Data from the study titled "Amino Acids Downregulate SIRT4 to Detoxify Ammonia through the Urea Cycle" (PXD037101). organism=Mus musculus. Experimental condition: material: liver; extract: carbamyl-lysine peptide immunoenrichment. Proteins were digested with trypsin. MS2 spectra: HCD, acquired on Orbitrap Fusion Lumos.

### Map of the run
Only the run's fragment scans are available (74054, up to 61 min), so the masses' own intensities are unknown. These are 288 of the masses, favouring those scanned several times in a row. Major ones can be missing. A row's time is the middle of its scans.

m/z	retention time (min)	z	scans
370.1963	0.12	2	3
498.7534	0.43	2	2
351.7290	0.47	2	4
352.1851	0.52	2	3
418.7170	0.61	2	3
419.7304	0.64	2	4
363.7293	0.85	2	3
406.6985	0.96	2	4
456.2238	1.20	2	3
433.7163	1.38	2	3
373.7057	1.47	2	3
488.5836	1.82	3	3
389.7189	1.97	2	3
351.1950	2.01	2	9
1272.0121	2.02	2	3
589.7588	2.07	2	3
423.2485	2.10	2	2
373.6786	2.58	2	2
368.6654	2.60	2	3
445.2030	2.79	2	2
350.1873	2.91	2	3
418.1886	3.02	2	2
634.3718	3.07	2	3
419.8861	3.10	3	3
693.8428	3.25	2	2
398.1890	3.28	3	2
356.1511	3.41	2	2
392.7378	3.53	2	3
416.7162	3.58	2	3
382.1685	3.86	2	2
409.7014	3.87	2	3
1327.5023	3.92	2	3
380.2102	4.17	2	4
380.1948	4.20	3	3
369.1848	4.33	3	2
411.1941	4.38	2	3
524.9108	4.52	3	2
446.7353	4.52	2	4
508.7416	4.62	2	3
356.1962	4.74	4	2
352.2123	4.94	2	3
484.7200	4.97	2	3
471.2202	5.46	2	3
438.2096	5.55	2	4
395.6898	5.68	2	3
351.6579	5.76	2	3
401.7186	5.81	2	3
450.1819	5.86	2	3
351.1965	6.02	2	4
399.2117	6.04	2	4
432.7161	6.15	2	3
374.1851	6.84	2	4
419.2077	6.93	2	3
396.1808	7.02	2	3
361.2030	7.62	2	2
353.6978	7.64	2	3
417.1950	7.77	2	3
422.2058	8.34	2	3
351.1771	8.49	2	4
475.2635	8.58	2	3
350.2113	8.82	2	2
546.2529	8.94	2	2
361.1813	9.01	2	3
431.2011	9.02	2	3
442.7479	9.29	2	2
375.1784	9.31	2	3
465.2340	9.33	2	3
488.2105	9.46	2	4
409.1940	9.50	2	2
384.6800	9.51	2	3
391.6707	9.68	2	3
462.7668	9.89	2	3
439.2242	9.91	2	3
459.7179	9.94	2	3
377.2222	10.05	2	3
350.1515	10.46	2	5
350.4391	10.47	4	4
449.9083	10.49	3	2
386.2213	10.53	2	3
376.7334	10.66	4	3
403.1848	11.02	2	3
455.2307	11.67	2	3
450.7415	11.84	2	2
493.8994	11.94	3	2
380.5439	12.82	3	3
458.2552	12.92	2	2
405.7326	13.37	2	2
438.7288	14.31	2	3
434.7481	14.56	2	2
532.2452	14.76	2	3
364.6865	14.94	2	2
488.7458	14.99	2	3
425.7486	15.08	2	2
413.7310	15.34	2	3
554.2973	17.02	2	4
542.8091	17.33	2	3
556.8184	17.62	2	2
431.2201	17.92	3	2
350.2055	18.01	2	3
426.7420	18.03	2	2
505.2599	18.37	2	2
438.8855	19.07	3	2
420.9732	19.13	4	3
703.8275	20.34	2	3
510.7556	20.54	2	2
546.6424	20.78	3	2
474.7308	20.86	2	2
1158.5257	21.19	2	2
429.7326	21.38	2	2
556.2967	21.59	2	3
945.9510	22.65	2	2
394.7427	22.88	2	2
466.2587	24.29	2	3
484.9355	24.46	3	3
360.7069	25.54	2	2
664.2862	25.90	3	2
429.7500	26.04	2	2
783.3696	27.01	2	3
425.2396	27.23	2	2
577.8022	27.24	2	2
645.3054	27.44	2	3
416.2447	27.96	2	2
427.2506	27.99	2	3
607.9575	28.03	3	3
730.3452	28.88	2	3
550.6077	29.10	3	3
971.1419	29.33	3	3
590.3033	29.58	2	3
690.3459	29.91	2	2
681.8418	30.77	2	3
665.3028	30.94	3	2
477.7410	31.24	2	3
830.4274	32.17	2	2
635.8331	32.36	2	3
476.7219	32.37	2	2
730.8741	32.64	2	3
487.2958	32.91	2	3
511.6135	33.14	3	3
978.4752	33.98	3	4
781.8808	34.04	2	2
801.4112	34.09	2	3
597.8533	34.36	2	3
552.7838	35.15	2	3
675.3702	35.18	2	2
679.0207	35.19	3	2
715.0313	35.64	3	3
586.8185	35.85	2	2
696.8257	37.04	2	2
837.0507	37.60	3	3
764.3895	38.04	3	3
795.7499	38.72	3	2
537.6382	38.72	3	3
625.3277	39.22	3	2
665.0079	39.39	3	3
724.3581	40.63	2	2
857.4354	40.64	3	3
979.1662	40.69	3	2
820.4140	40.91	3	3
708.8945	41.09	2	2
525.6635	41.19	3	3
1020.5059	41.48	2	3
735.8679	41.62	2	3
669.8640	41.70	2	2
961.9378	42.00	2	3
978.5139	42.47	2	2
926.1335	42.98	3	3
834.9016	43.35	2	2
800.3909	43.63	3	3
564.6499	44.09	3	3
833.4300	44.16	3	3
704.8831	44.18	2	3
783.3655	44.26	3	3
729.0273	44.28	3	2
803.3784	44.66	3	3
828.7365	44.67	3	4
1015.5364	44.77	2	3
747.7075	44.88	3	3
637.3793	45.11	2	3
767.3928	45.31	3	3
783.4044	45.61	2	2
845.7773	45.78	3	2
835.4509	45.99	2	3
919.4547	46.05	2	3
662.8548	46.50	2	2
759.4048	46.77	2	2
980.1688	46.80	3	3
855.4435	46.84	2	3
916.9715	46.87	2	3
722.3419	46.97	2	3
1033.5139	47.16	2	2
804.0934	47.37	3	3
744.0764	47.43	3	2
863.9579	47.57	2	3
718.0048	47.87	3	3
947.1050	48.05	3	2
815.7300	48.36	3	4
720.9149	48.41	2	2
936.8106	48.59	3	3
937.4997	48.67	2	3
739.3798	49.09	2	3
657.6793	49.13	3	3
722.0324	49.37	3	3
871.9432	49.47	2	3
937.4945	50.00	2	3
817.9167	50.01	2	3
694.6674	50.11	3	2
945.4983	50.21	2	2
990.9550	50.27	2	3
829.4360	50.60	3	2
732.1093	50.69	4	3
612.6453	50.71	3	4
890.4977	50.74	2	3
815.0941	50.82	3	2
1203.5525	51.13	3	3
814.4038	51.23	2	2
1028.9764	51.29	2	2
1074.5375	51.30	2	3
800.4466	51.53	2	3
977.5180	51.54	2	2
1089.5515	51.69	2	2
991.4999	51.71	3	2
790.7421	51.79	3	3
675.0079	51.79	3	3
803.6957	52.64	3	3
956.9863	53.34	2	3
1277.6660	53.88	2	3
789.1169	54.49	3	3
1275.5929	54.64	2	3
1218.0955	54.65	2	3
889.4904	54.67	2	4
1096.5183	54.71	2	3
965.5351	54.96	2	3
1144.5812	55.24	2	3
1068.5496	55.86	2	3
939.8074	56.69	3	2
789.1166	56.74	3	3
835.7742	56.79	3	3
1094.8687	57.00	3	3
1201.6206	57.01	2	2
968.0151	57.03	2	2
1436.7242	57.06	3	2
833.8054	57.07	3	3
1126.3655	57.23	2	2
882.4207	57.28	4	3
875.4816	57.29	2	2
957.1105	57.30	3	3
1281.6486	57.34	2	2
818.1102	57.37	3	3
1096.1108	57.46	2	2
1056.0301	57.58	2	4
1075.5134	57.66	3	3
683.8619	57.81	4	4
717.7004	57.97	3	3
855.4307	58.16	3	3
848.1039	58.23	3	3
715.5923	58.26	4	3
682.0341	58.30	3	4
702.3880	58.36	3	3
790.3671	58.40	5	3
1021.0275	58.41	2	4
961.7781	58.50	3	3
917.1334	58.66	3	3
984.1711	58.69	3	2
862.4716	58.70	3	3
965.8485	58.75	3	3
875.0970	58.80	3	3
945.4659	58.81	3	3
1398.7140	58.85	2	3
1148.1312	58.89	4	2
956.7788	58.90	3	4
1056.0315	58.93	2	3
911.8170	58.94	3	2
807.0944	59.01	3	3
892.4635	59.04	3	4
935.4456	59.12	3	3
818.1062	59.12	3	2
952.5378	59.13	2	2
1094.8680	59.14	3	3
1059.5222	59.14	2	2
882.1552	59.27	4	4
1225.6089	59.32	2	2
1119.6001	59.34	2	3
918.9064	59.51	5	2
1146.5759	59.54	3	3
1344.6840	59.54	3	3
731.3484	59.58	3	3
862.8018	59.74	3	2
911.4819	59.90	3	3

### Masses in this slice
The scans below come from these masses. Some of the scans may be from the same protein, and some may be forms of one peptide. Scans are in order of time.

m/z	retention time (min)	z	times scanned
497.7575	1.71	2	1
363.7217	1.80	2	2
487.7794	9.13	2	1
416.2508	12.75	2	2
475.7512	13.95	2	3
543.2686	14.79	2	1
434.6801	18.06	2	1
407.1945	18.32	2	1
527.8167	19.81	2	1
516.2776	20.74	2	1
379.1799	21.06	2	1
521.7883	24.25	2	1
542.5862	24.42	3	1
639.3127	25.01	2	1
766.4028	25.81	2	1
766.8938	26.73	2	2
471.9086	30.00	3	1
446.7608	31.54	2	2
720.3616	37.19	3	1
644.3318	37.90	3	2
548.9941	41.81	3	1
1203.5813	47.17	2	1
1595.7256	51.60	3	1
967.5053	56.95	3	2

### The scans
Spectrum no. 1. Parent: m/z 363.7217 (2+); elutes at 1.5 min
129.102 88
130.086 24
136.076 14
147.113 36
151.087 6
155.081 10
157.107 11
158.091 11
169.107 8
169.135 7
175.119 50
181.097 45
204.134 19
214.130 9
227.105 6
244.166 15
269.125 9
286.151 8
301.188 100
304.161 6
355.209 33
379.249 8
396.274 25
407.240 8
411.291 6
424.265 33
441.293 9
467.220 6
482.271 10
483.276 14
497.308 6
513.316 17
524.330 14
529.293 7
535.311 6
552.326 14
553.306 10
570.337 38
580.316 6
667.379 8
ID: RGPLAGR
Conf.: 0.95
Competing matches: none in contention
Protein: Exocyst complex component 7 (Exoc7, A2AAN3)
Peaks accounted for: y1 at 175.12 | y5 at 513.32 | y6 at 570.34 | b2 at 214.13 | b4 at 424.27 | b6 at 552.33 | y1-H2O at 157.11 | y1-NH3 at 158.09 | y3-NH3 at 286.15 | y6-NH3 at 553.31 | b4-NH3 at 407.24 | a4 at 396.27 | a6 at 524.33 | precursor-NH3 2+ at 355.21

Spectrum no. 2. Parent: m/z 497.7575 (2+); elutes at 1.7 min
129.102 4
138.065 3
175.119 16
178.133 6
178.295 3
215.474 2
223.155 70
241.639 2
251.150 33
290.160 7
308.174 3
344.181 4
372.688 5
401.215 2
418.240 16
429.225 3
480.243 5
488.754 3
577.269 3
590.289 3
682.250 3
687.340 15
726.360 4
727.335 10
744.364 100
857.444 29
ID: HIGPGDKDR
Conf.: 0.99
Competing matches: none in contention
Protein: Glycine dehydrogenase (decarboxylating), mitochondrial (Gldc, Q91W43)
Peaks accounted for: y1 at 175.12 | y3 at 418.24 | y5 at 590.29 | y6 at 687.34 | y7 at 744.36 | y7 2+ at 372.69 | y8 at 857.44 | y8 2+ at 429.23 | b2 at 251.15 | b3 at 308.17 | b6 at 577.27 | y3-NH3 at 401.22 | y7-H2O at 726.36 | y7-NH3 at 727.34 | b3-H2O at 290.16 | a2 at 223.16 | precursor-H2O 2+ at 488.75

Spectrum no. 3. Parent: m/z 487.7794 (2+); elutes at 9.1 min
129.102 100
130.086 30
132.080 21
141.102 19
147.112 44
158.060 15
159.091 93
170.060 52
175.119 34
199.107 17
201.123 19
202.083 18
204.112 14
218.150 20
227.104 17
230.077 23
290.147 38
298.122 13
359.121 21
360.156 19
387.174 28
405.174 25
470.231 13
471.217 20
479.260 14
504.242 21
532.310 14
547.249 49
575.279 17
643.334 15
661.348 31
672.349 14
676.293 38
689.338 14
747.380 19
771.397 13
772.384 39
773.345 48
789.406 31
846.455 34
ID: KDEDVLKK
Conf.: 0.70
Competing matches: KVKDVEEK 0.10
More than one sequence is compatible with the scan.
Protein: ATP-dependent RNA helicase DDX39A (Ddx39a, Q8VDW0), if the peptide is right
Fragments explained for the first candidate: y1 at 147.11 | y7 at 846.46 | y1-H2O at 129.10 | y1-NH3 at 130.09 | b2-NH3 at 227.10 | precursor-NH3 2+ at 479.26

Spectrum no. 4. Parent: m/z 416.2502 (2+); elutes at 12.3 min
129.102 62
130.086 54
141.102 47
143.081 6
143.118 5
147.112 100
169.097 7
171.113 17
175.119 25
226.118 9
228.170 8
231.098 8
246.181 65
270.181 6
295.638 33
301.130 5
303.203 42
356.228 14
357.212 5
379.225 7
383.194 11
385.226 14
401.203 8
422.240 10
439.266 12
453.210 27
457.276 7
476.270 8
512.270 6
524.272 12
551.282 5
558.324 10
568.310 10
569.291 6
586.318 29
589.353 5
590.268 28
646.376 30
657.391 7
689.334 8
ID: KGAVTEVK
Conf.: 0.99
Competing matches: none in contention
Protein: Cathepsin F (Ctsf, Q9R013)
Peaks accounted for: y1 at 147.11 | y2 at 246.18 | y4 at 476.27 | y6 at 646.38 | b4 at 356.23 | b5 at 457.28 | b6 at 586.32 | y1-H2O at 129.10 | y1-NH3 at 130.09 | y2-H2O at 228.17 | y3-H2O at 357.21 | b2-NH3 at 169.10 | b5-H2O at 439.27 | b6-H2O at 568.31 | b6-NH3 at 569.29 | a6 at 558.32 | internal AV-CO at 143.12 | internal AV at 171.11 | internal TE at 231.10 | internal AVTE at 401.20

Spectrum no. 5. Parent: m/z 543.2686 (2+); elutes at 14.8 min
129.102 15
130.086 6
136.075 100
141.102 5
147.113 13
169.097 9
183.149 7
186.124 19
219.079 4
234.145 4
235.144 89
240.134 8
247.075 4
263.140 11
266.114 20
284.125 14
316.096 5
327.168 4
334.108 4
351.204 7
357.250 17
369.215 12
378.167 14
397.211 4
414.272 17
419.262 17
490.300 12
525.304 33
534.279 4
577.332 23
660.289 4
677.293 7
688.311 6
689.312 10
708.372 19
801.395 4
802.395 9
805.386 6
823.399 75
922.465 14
ID: YVDMSAK(+57.02)SK
Conf.: 0.90
Competing matches: none in contention
Protein: ATP synthase peripheral stalk subunit OSCP, mitochondrial (Atp5po, Q9DB20)
Peaks accounted for: y1 at 147.11 | y2 at 234.15 | y3 at 419.26 | y4 at 490.30 | y5 at 577.33 | y6 at 708.37 | y7 at 823.40 | y8 at 922.47 | b2 at 263.14 | b3 at 378.17 | y1-H2O at 129.10 | y1-NH3 at 130.09 | y7-H2O at 805.39 | a2 at 235.14 | internal MS at 219.08 | internal DM at 247.08 | internal DMS-H2O at 316.10 | internal DMS at 334.11 | Imm-Y at 136.08

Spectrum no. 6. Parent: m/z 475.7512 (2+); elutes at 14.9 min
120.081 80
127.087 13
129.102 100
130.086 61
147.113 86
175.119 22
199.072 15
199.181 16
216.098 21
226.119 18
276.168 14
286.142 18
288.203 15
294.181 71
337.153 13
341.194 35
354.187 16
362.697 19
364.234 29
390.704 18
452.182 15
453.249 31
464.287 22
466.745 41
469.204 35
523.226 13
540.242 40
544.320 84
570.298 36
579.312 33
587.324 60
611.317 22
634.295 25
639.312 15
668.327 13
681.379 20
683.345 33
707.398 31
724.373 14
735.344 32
ID: ENKDAVFK
Conf.: 0.99
Competing matches: none in contention
Protein: Aminopeptidase N (Anpep, P97449)
Peaks accounted for: y1 at 147.11 | y2 at 294.18 | y4 at 464.29 | y5 at 579.31 | y6 at 707.40 | y1-H2O at 129.10 | y1-NH3 at 130.09 | y2-H2O at 276.17 | b4-H2O at 469.20 | b5-H2O at 540.24 | b6-H2O at 639.31 | a2 at 216.10 | precursor-H2O 2+ at 466.75 | internal DAV at 286.14 | Imm-F at 120.08

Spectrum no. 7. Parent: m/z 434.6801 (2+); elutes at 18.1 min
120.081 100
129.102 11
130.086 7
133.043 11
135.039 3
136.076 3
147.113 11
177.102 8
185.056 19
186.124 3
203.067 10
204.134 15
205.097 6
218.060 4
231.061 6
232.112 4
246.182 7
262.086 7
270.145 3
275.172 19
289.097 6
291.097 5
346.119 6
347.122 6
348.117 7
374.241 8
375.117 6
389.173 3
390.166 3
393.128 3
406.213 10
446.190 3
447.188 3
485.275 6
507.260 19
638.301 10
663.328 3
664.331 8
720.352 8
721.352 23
ID: DDMTC(+57.02)VK
Conf.: 0.99
Competing matches: none in contention
Protein: 4-trimethylaminobutyraldehyde dehydrogenase (Aldh9a1, Q9JLJ2)
Peaks accounted for: y1 at 147.11 | y2 at 246.18 | y3 at 406.21 | y4 at 507.26 | y5 at 638.30 | b2 at 231.06 | y1-H2O at 129.10 | y1-NH3 at 130.09 | a2 at 203.07 | Imm-C(cam) at 133.04

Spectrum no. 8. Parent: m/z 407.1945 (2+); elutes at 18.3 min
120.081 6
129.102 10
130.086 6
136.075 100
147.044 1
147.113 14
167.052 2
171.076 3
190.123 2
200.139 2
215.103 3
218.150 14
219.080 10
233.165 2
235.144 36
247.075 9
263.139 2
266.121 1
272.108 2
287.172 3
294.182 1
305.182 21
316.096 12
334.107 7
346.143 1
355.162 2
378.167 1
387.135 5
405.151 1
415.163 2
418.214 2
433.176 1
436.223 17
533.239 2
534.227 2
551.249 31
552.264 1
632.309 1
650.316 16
Against scan 5, this peptide measures about 272.15 Da lighter. Shared peaks include scan 5's b2, b3 and y1. Moved by the same mass: that scan's y4 to 218.15 (y2 here), y5 to 305.18 (y3 here), y6 to 436.22 (y4 here), y7 to 551.25 (y5 here), y8 to 650.32 (y6 here).
ID: YVDMSAK
Conf.: 0.99
Competing matches: none in contention
Protein: ATP synthase peripheral stalk subunit OSCP, mitochondrial (Atp5po, Q9DB20)
Peaks accounted for: y1 at 147.11 | y2 at 218.15 | y3 at 305.18 | y4 at 436.22 | y5 at 551.25 | y6 at 650.32 | b2 at 263.14 | b3 at 378.17 | y1-H2O at 129.10 | y1-NH3 at 130.09 | y2-H2O at 200.14 | y3-H2O at 287.17 | y4-H2O at 418.21 | y5-H2O at 533.24 | y5-NH3 at 534.23 | y6-H2O at 632.31 | a2 at 235.14 | internal VD at 215.10 | internal MS at 219.08 | internal DM at 247.08 | internal DMS-H2O at 316.10 | internal DMS at 334.11 | internal VDM at 346.14 | internal VDMS at 433.18 | Imm-Y at 136.08

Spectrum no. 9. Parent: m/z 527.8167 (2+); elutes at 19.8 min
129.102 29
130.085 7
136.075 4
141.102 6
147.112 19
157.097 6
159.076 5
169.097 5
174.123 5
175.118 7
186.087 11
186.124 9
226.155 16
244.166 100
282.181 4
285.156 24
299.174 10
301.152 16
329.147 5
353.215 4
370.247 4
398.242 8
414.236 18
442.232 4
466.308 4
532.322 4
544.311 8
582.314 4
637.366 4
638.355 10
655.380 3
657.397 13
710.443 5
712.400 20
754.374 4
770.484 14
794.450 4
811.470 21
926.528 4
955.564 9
ID: VGQLLK(+57.02)DPK
Conf.: 0.75
Competing matches: none in contention
Protein: ATP synthase peripheral stalk subunit OSCP, mitochondrial (Atp5po, Q9DB20), if the peptide is right
Peaks accounted for: y1 at 147.11 | y2 at 244.17 | y4 at 544.31 | y5 at 657.40 | y6 at 770.48 | y8 at 955.56 | b2 at 157.10 | b3 at 285.16 | b4 at 398.24 | b7 at 811.47 | y1-NH3 at 130.09 | y2-H2O at 226.16 | b7-NH3 at 794.45 | a2 at 129.10 | a4 at 370.25 | internal GQ at 186.09 | internal GQL at 299.17 | internal K(+57.02)D at 301.15 | internal LK(+57.02)D at 414.24

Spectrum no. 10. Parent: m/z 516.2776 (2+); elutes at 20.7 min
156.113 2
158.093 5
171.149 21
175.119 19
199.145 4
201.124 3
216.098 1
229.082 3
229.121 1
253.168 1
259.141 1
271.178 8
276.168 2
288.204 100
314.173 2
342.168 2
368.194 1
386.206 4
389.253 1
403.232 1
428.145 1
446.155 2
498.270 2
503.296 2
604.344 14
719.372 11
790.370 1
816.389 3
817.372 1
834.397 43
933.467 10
ID: RLDTEELR
Conf.: 0.85
Competing matches: none in contention
Protein: Choline kinase alpha (Chka, O54804)
Peaks accounted for: y1 at 175.12 | y2 at 288.20 | y1-NH3 at 158.09 | y2-NH3 at 271.18 | b2-NH3 at 253.17 | b3-NH3 at 368.19
Probable co-eluting peptide: VVDDTNITR, 2+, precursor 516.77. Ions: b2 at 199.15 | y2 at 276.17 | b3 at 314.17 | y3 at 389.25 | y4 at 503.30 | y5 at 604.34 | y6 at 719.37 | y7 at 834.40 | y8 at 933.47

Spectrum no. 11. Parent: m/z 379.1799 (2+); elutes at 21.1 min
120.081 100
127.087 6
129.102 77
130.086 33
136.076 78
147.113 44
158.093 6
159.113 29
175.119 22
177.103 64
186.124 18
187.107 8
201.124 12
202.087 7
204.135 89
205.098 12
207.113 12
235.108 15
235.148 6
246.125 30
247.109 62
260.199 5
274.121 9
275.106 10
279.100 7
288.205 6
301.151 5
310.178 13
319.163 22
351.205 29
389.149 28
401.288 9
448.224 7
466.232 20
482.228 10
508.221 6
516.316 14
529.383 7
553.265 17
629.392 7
ID: GFAYDGK
Conf.: 0.99
Competing matches: none in contention
Protein: Neurolysin, mitochondrial (Nln, Q91YP2)
Peaks accounted for: y1 at 147.11 | y2 at 204.14 | y3 at 319.16 | y4 at 482.23 | y5 at 553.27 | b2 at 205.10 | y1-H2O at 129.10 | y1-NH3 at 130.09 | y2-H2O at 186.12 | y2-NH3 at 187.11 | y3-H2O at 301.15 | a2 at 177.10 | internal AY-CO at 207.11 | internal AY at 235.11 | internal YD at 279.10 | Imm-F at 120.08 | Imm-Y at 136.08

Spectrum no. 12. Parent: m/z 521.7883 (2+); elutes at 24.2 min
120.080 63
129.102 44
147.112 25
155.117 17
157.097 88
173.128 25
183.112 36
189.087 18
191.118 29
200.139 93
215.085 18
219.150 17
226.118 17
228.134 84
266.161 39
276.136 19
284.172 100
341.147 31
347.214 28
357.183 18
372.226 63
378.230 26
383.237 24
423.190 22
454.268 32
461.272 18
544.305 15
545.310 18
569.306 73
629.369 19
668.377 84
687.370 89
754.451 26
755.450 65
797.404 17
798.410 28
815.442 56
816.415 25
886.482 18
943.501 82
ID: VGAFVDAVHK
Conf.: 0.99
Competing matches: none in contention
Protein: Uroporphyrinogen decarboxylase (Urod, P70697)
Peaks accounted for: y1 at 147.11 | y2 at 284.17 | y3 at 383.24 | y5 at 569.31 | y6 at 668.38 | y7 at 815.44 | y8 at 886.48 | y9 at 943.50 | b2 at 157.10 | b3 at 228.13 | y2-H2O at 266.16 | y7-NH3 at 798.41 | a2 at 129.10 | a3 at 200.14 | internal GAF at 276.14 | Imm-F at 120.08

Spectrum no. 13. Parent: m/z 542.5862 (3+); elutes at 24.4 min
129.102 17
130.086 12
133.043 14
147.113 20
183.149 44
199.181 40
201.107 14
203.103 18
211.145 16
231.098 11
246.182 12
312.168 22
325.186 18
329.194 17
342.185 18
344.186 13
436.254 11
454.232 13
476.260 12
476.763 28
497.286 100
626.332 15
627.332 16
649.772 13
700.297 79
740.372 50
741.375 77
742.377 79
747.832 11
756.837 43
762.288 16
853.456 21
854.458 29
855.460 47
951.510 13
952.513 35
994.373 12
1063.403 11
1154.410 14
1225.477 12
ID: ILTNC(+57.02)RDDMTC(+57.02)VK
Conf.: 0.90
Competing matches: none in contention
Protein: 4-trimethylaminobutyraldehyde dehydrogenase (Aldh9a1, Q9JLJ2)
Peaks accounted for: y1 at 147.11 | y2 at 246.18 | y10 2+ at 649.77 | y11 2+ at 700.30 | y12 2+ at 756.84 | y1-H2O at 129.10 | y1-NH3 at 130.09 | y12-H2O 2+ at 747.83 | b6-NH3 at 741.38 | a2 at 199.18 | Imm-C(cam) at 133.04

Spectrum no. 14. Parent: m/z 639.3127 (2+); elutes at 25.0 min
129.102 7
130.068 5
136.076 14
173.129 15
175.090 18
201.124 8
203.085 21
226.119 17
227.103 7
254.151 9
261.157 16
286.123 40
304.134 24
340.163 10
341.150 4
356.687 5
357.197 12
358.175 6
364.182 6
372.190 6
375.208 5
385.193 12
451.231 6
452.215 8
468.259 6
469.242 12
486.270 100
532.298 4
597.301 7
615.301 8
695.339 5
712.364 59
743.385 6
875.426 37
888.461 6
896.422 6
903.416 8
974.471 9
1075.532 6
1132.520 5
ID: MATVYPEPQNK
Conf.: 0.99
Competing matches: none in contention
Protein: NADP-dependent malic enzyme (Me1, P06801)
Peaks accounted for: y2 at 261.16 | y4 at 486.27 | y5 at 615.30 | y6 at 712.36 | y6 2+ at 356.69 | y7 at 875.43 | y9 at 1075.53 | b2 at 203.09 | b3 at 304.13 | y1-H2O at 129.10 | y3-NH3 at 372.19 | y4-H2O at 468.26 | y4-NH3 at 469.24 | y5-H2O at 597.30 | y6-NH3 at 695.34 | b3-H2O at 286.12 | b4-H2O at 385.19 | a2 at 175.09 | internal TV-CO at 173.13 | internal TV at 201.12 | internal PQ at 226.12 | internal PE at 227.10 | internal PQN at 340.16 | internal PEPQ at 452.22 | Imm-Y at 136.08

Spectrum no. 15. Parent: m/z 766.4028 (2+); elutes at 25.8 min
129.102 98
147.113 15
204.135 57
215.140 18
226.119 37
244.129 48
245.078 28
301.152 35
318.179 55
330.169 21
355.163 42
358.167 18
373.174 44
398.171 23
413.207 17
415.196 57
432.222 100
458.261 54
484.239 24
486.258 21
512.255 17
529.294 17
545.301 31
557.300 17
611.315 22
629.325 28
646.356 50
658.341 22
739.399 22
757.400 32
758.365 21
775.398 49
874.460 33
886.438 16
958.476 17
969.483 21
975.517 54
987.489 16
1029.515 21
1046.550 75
ID: KDEIATVETINNGK
Conf.: 0.99
Competing matches: none in contention
Protein: 4-trimethylaminobutyraldehyde dehydrogenase (Aldh9a1, Q9JLJ2)
Peaks accounted for: y1 at 147.11 | y2 at 204.14 | y3 at 318.18 | y4 at 432.22 | y5 at 545.30 | y6 at 646.36 | y7 at 775.40 | y8 at 874.46 | y9 at 975.52 | y10 at 1046.55 | b2 at 244.13 | b3 at 373.17 | b4 at 486.26 | b5 at 557.30 | b6 at 658.34 | b7 at 757.40 | b8 at 886.44 | b9 at 987.49 | y1-H2O at 129.10 | y3-NH3 at 301.15 | y4-NH3 at 415.20 | y6-NH3 at 629.33 | y7-NH3 at 758.37 | y9-NH3 at 958.48 | y10-NH3 at 1029.52 | b2-H2O at 226.12 | b3-H2O at 355.16 | b7-H2O at 739.40 | b9-H2O at 969.48 | a4 at 458.26 | internal TI at 215.14 | internal DE at 245.08 | internal TVE at 330.17

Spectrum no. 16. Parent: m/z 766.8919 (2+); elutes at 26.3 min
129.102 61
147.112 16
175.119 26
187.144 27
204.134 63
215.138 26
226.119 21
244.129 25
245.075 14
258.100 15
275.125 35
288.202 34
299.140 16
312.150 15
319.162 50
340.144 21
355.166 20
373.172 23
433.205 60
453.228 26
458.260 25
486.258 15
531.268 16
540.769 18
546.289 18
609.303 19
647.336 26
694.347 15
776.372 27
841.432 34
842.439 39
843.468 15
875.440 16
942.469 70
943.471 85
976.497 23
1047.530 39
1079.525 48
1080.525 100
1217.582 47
Compared with scan 15, the neutral mass is about 0.98 Da heavier. The peaks in common include that scan's b2, b3, b4, y1 and y2. Moved by the same mass: that scan's y3 to 319.16, y4 to 433.21, y5 to 546.29, y6 to 647.34, y7 to 776.37.
ID: KDEIATVETINN(+0.98)GK
Conf.: 0.99
Competing matches: none in contention
Protein: 4-trimethylaminobutyraldehyde dehydrogenase (Aldh9a1, Q9JLJ2)
Peaks accounted for: y1 at 147.11 | y2 at 204.13 | y3 at 319.16 | y4 at 433.21 | y5 at 546.29 | y6 at 647.34 | y7 at 776.37 | y8 at 875.44 | y9 at 976.50 | y10 at 1047.53 | b2 at 244.13 | b3 at 373.17 | b4 at 486.26 | y1-H2O at 129.10 | b2-H2O at 226.12 | b3-H2O at 355.17 | a4 at 458.26

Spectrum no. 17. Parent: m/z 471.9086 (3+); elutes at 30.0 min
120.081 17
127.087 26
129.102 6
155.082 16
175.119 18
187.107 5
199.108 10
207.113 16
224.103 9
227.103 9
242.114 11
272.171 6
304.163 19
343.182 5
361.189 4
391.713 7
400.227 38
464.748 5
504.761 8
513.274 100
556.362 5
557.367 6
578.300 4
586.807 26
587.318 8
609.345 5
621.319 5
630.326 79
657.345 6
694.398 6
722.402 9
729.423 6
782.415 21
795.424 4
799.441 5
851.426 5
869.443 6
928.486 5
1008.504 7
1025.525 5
ID: GPSFPEPLREER
Conf.: 0.99
Competing matches: none in contention
Protein: Uroporphyrinogen decarboxylase (Urod, P70697)
Peaks accounted for: y1 at 175.12 | y2 at 304.16 | y6 at 799.44 | y6 2+ at 400.23 | y7 at 928.49 | y7 2+ at 464.75 | y8 2+ at 513.27 | y9 2+ at 586.81 | y10 2+ at 630.33 | b2 at 155.08 | b3 at 242.11 | y5-NH3 2+ at 343.18 | y6-NH3 at 782.42 | y6-NH3 2+ at 391.71 | y8-NH3 at 1008.50 | y8-NH3 2+ at 504.76 | y9-NH3 2+ at 578.30 | y10-H2O 2+ at 621.32 | b3-H2O at 224.10 | a2 at 127.09 | internal PE-CO at 199.11 | internal PE at 227.10 | Imm-F at 120.08

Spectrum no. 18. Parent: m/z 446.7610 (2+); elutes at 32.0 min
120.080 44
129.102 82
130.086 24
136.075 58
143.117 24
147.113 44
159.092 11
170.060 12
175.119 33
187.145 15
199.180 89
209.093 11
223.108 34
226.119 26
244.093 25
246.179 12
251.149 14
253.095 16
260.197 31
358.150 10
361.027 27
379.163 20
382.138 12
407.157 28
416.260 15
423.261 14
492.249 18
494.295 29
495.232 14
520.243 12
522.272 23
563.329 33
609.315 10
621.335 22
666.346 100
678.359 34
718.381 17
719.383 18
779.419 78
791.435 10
ID: IIGDTFVK
Conf.: 0.80
Competing matches: IIGDAYLK 0.05
More than one sequence is compatible with the scan.
Fragments explained for the first candidate: y1 at 147.11 | y2 at 246.18 | y4 at 494.30 | y5 at 609.32 | y6 at 666.35 | y7 at 779.42 | y1-H2O at 129.10 | y1-NH3 at 130.09 | a2 at 199.18 | Imm-F at 120.08

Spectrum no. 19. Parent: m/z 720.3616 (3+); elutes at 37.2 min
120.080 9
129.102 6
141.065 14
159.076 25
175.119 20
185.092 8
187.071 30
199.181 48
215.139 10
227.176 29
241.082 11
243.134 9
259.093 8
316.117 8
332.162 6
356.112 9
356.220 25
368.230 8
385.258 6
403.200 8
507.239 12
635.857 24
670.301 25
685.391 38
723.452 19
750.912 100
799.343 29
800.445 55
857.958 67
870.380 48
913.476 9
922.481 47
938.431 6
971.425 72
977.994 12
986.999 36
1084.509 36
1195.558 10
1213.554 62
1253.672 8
ID: GEEEDVMVNNYRPLQPLR
Conf.: 0.90
Competing matches: none in contention
Protein: Carbonic anhydrase 5A, mitochondrial (Ca5a, P23589)
Peaks accounted for: y1 at 175.12 | y3 at 385.26 | y6 at 723.45 | y10 2+ at 635.86 | y11 2+ at 685.39 | y12 2+ at 750.91 | y13 2+ at 800.45 | y14 2+ at 857.96 | y15 2+ at 922.48 | y16 2+ at 987.00 | b2 at 187.07 | b3 at 316.12 | y3-NH3 at 368.23 | y10-NH3 at 1253.67 | y15-H2O 2+ at 913.48 | y16-H2O 2+ at 977.99 | a2 at 159.08 | internal EE-H2O at 241.08 | internal EE at 259.09

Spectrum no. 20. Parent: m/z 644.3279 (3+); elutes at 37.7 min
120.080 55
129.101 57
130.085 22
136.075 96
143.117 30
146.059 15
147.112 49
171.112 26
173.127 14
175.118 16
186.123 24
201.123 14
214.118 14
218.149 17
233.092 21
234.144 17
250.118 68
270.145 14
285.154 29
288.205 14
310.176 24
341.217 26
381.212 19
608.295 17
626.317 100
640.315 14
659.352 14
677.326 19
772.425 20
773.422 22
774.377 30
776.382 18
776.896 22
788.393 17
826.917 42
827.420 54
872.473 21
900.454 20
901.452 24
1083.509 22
ID: VANVIVDHSLQDC(+57.02)VFSK
Conf.: 0.99
Competing matches: none in contention
Protein: MIF4G domain-containing protein (Mif4gd, Q3UBZ5)
Peaks accounted for: y1 at 147.11 | y2 at 234.14 | y3 at 381.21 | y5 at 640.32 | y9 at 1083.51 | y13 2+ at 774.38 | b2 at 171.11 | b3 at 285.15 | y1-H2O at 129.10 | y1-NH3 at 130.09 | a2 at 143.12 | Imm-F at 120.08

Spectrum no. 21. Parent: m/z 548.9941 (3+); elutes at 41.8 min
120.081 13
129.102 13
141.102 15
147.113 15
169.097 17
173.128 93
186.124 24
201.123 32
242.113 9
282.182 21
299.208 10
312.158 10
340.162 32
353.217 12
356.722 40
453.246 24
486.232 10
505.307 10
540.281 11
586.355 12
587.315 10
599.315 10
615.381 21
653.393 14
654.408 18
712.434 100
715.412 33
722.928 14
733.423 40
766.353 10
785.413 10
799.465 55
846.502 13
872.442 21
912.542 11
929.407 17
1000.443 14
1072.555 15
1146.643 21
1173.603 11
ID: TVLK(+57.02)SFLSPNQILK
Conf.: 0.70
Competing matches: none in contention
Protein: ATP synthase peripheral stalk subunit OSCP, mitochondrial (Atp5po, Q9DB20), if the peptide is right
Peaks accounted for: y1 at 147.11 | y5 at 615.38 | y6 at 712.43 | y6 2+ at 356.72 | y7 at 799.47 | y8 at 912.54 | y10 at 1146.64 | y12 2+ at 722.93 | b2 at 201.12 | b5 at 586.36 | b6 at 733.42 | b7 at 846.50 | y1-H2O at 129.10 | b6-H2O at 715.41 | a2 at 173.13 | internal LK(+57.02) at 299.21 | internal PNQ at 340.16 | internal PNQI at 453.25 | Imm-F at 120.08

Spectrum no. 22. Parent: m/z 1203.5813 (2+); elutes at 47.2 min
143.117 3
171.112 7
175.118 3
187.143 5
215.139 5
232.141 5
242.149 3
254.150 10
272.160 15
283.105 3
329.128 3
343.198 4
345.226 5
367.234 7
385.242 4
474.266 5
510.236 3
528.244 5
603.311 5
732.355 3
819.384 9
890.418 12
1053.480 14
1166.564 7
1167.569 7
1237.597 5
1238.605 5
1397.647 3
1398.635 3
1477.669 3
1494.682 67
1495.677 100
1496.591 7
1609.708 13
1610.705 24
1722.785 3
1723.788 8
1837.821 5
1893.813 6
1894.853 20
ID: AVTLQGNLDPC(+57.02)ALYASEEEIGR
Conf.: 0.99
Competing matches: none in contention
Protein: Uroporphyrinogen decarboxylase (Urod, P70697)
Peaks accounted for: y1 at 175.12 | y2 at 232.14 | y3 at 345.23 | y4 at 474.27 | y5 at 603.31 | y6 at 732.36 | y7 at 819.38 | y8 at 890.42 | y9 at 1053.48 | y10 at 1166.56 | y11 at 1237.60 | y12 at 1397.65 | y13 at 1494.68 | y14 at 1609.71 | y15 at 1722.79 | b2 at 171.11 | b3 at 272.16 | b4 at 385.24 | y13-NH3 at 1477.67 | b3-H2O at 254.15 | b4-H2O at 367.23 | a2 at 143.12 | internal TL-CO at 187.14 | internal TL at 215.14 | internal LQ at 242.15 | internal PC(+57.02)A at 329.13 | internal TLQ at 343.20 | y10 iso1 at 1167.57 | y11 iso1 at 1238.61 | y13 iso1 at 1495.68 | y14 iso1 at 1610.71

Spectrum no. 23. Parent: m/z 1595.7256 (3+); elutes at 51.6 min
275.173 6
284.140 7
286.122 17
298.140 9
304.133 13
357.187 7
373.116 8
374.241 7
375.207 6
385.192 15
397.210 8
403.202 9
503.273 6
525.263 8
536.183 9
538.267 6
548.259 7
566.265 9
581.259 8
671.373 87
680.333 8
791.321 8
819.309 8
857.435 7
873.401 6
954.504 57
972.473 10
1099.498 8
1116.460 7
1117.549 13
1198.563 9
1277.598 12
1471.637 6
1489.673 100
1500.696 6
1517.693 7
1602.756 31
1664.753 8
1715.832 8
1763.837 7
ID: MATVYPEPQNKEEFVSSQMYSTN(+0.98)YDQILPDC(+57.02)YPWPAEVQK as its M+1 isotope
Conf.: 0.35
Competing matches: MATVYPEPQNKEEFVSSQMYSTNYDQILPDC(+57.02)YPWPAEVQK as its M+2 isotope 0.25; MATVYPEPQNKEEFVSSQ(+0.98)MYSTNYDQILPDC(+57.02)YPWPAEVQK as its M+1 isotope 0.20; MATVYPEPQNKEEFVSSQMYSTNYDQ(+0.98)ILPDC(+57.02)YPWPAEVQK as its M+1 isotope 0.05
Deamidation and a 13C precursor both add about 1 Da.
Protein: NADP-dependent malic enzyme (Me1, P06801)
Fragments explained for the first candidate: y2 at 275.17 | y3 at 374.24 | y4 at 503.27 | y6 at 671.37 | y7 at 857.44 | y8 at 954.50 | y9 at 1117.55 | y10 at 1277.60 | y12 at 1489.67 | y13 at 1602.76 | y14 at 1715.83 | b3 at 304.13 | b4 at 403.20 | b5 at 566.27 | b13 at 1517.69 | b14 at 1664.75 | b15 at 1763.84 | b3-H2O at 286.12 | b4-H2O at 385.19 | b5-H2O at 548.26 | b13-NH3 at 1500.70 | b15-H2O 2+ at 873.40 | a4 at 375.21 | a5 at 538.27 | internal PW at 284.14 | internal PAE at 298.14 | internal PDC(+57.02) at 373.12 | internal PAEV at 397.21 | internal PAEVQ at 525.26 | internal PDC(+57.02)Y at 536.18 | internal PDC(+57.02)YPW at 819.31

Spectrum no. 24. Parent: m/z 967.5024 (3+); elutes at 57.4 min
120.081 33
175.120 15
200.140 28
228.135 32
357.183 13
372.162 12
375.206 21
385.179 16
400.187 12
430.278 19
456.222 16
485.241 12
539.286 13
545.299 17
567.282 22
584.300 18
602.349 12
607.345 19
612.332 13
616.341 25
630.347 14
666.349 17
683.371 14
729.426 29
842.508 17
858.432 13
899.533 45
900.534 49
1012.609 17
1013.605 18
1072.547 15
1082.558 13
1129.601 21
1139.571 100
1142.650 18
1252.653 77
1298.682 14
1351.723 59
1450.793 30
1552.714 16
ID: no reliable match

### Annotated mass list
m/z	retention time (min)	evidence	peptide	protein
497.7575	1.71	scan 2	HIGPGDKDR	Gldc
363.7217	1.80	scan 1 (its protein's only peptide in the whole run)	RGPLAGR	Exoc7 (rests on one peptide)
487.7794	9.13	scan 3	KDEDVLKK (uncertain)	Ddx39a, if the peptide is right
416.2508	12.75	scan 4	KGAVTEVK	Ctsf
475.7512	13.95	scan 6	ENKDAVFK	Anpep
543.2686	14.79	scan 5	YVDMSAK(+57.02)SK	Atp5po
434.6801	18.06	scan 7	DDMTC(+57.02)VK	Aldh9a1
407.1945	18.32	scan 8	YVDMSAK	Atp5po
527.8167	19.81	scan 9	VGQLLK(+57.02)DPK (uncertain)	Atp5po, if the peptide is right
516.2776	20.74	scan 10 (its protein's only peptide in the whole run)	RLDTEELR	Chka (rests on one peptide)
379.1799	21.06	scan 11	GFAYDGK	Nln
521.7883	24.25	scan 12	VGAFVDAVHK	Urod
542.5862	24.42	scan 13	ILTNC(+57.02)RDDMTC(+57.02)VK	Aldh9a1
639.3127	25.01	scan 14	MATVYPEPQNK	Me1
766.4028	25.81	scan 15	KDEIATVETINNGK	Aldh9a1
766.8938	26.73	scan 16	KDEIATVETINN(+0.98)GK	Aldh9a1
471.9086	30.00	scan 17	GPSFPEPLREER	Urod
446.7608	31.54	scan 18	IIGDTFVK (uncertain)	-
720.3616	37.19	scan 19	GEEEDVMVNNYRPLQPLR	Ca5a
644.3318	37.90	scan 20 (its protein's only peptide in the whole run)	VANVIVDHSLQDC(+57.02)VFSK	Mif4gd (rests on one peptide)
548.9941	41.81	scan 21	TVLK(+57.02)SFLSPNQILK (uncertain)	Atp5po, if the peptide is right
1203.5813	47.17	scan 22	AVTLQGNLDPC(+57.02)ALYASEEEIGR	Urod
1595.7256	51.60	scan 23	MATVYPEPQNKEEFVSSQMYSTN(+0.98)YDQILPDC(+57.02)YPWPAEVQK as its M+1 isotope (uncertain)	Me1
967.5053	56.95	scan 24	unknown	-

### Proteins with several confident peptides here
- Scans 5 and 8: 2 peptides of ATP synthase peripheral stalk subunit OSCP, mitochondrial (Atp5po, Q9DB20). These scans cover residues 193-201 of its 213 residues. Scans 9 and 21 may belong here too.
- Scans 7, 13, 15 and 16: 3 peptides of 4-trimethylaminobutyraldehyde dehydrogenase (Aldh9a1, Q9JLJ2). These scans cover residues 88-101 and 377-389 of its 494 residues.
- Scans 12, 17 and 22: 3 peptides of Uroporphyrinogen decarboxylase (Urod, P70697). These scans cover residues 105-116, 298-319 and 350-359 of its 367 residues.
- Scans 14 and 23: 2 peptides of NADP-dependent malic enzyme (Me1, P06801). These scans cover residues 526-565 of its 572 residues.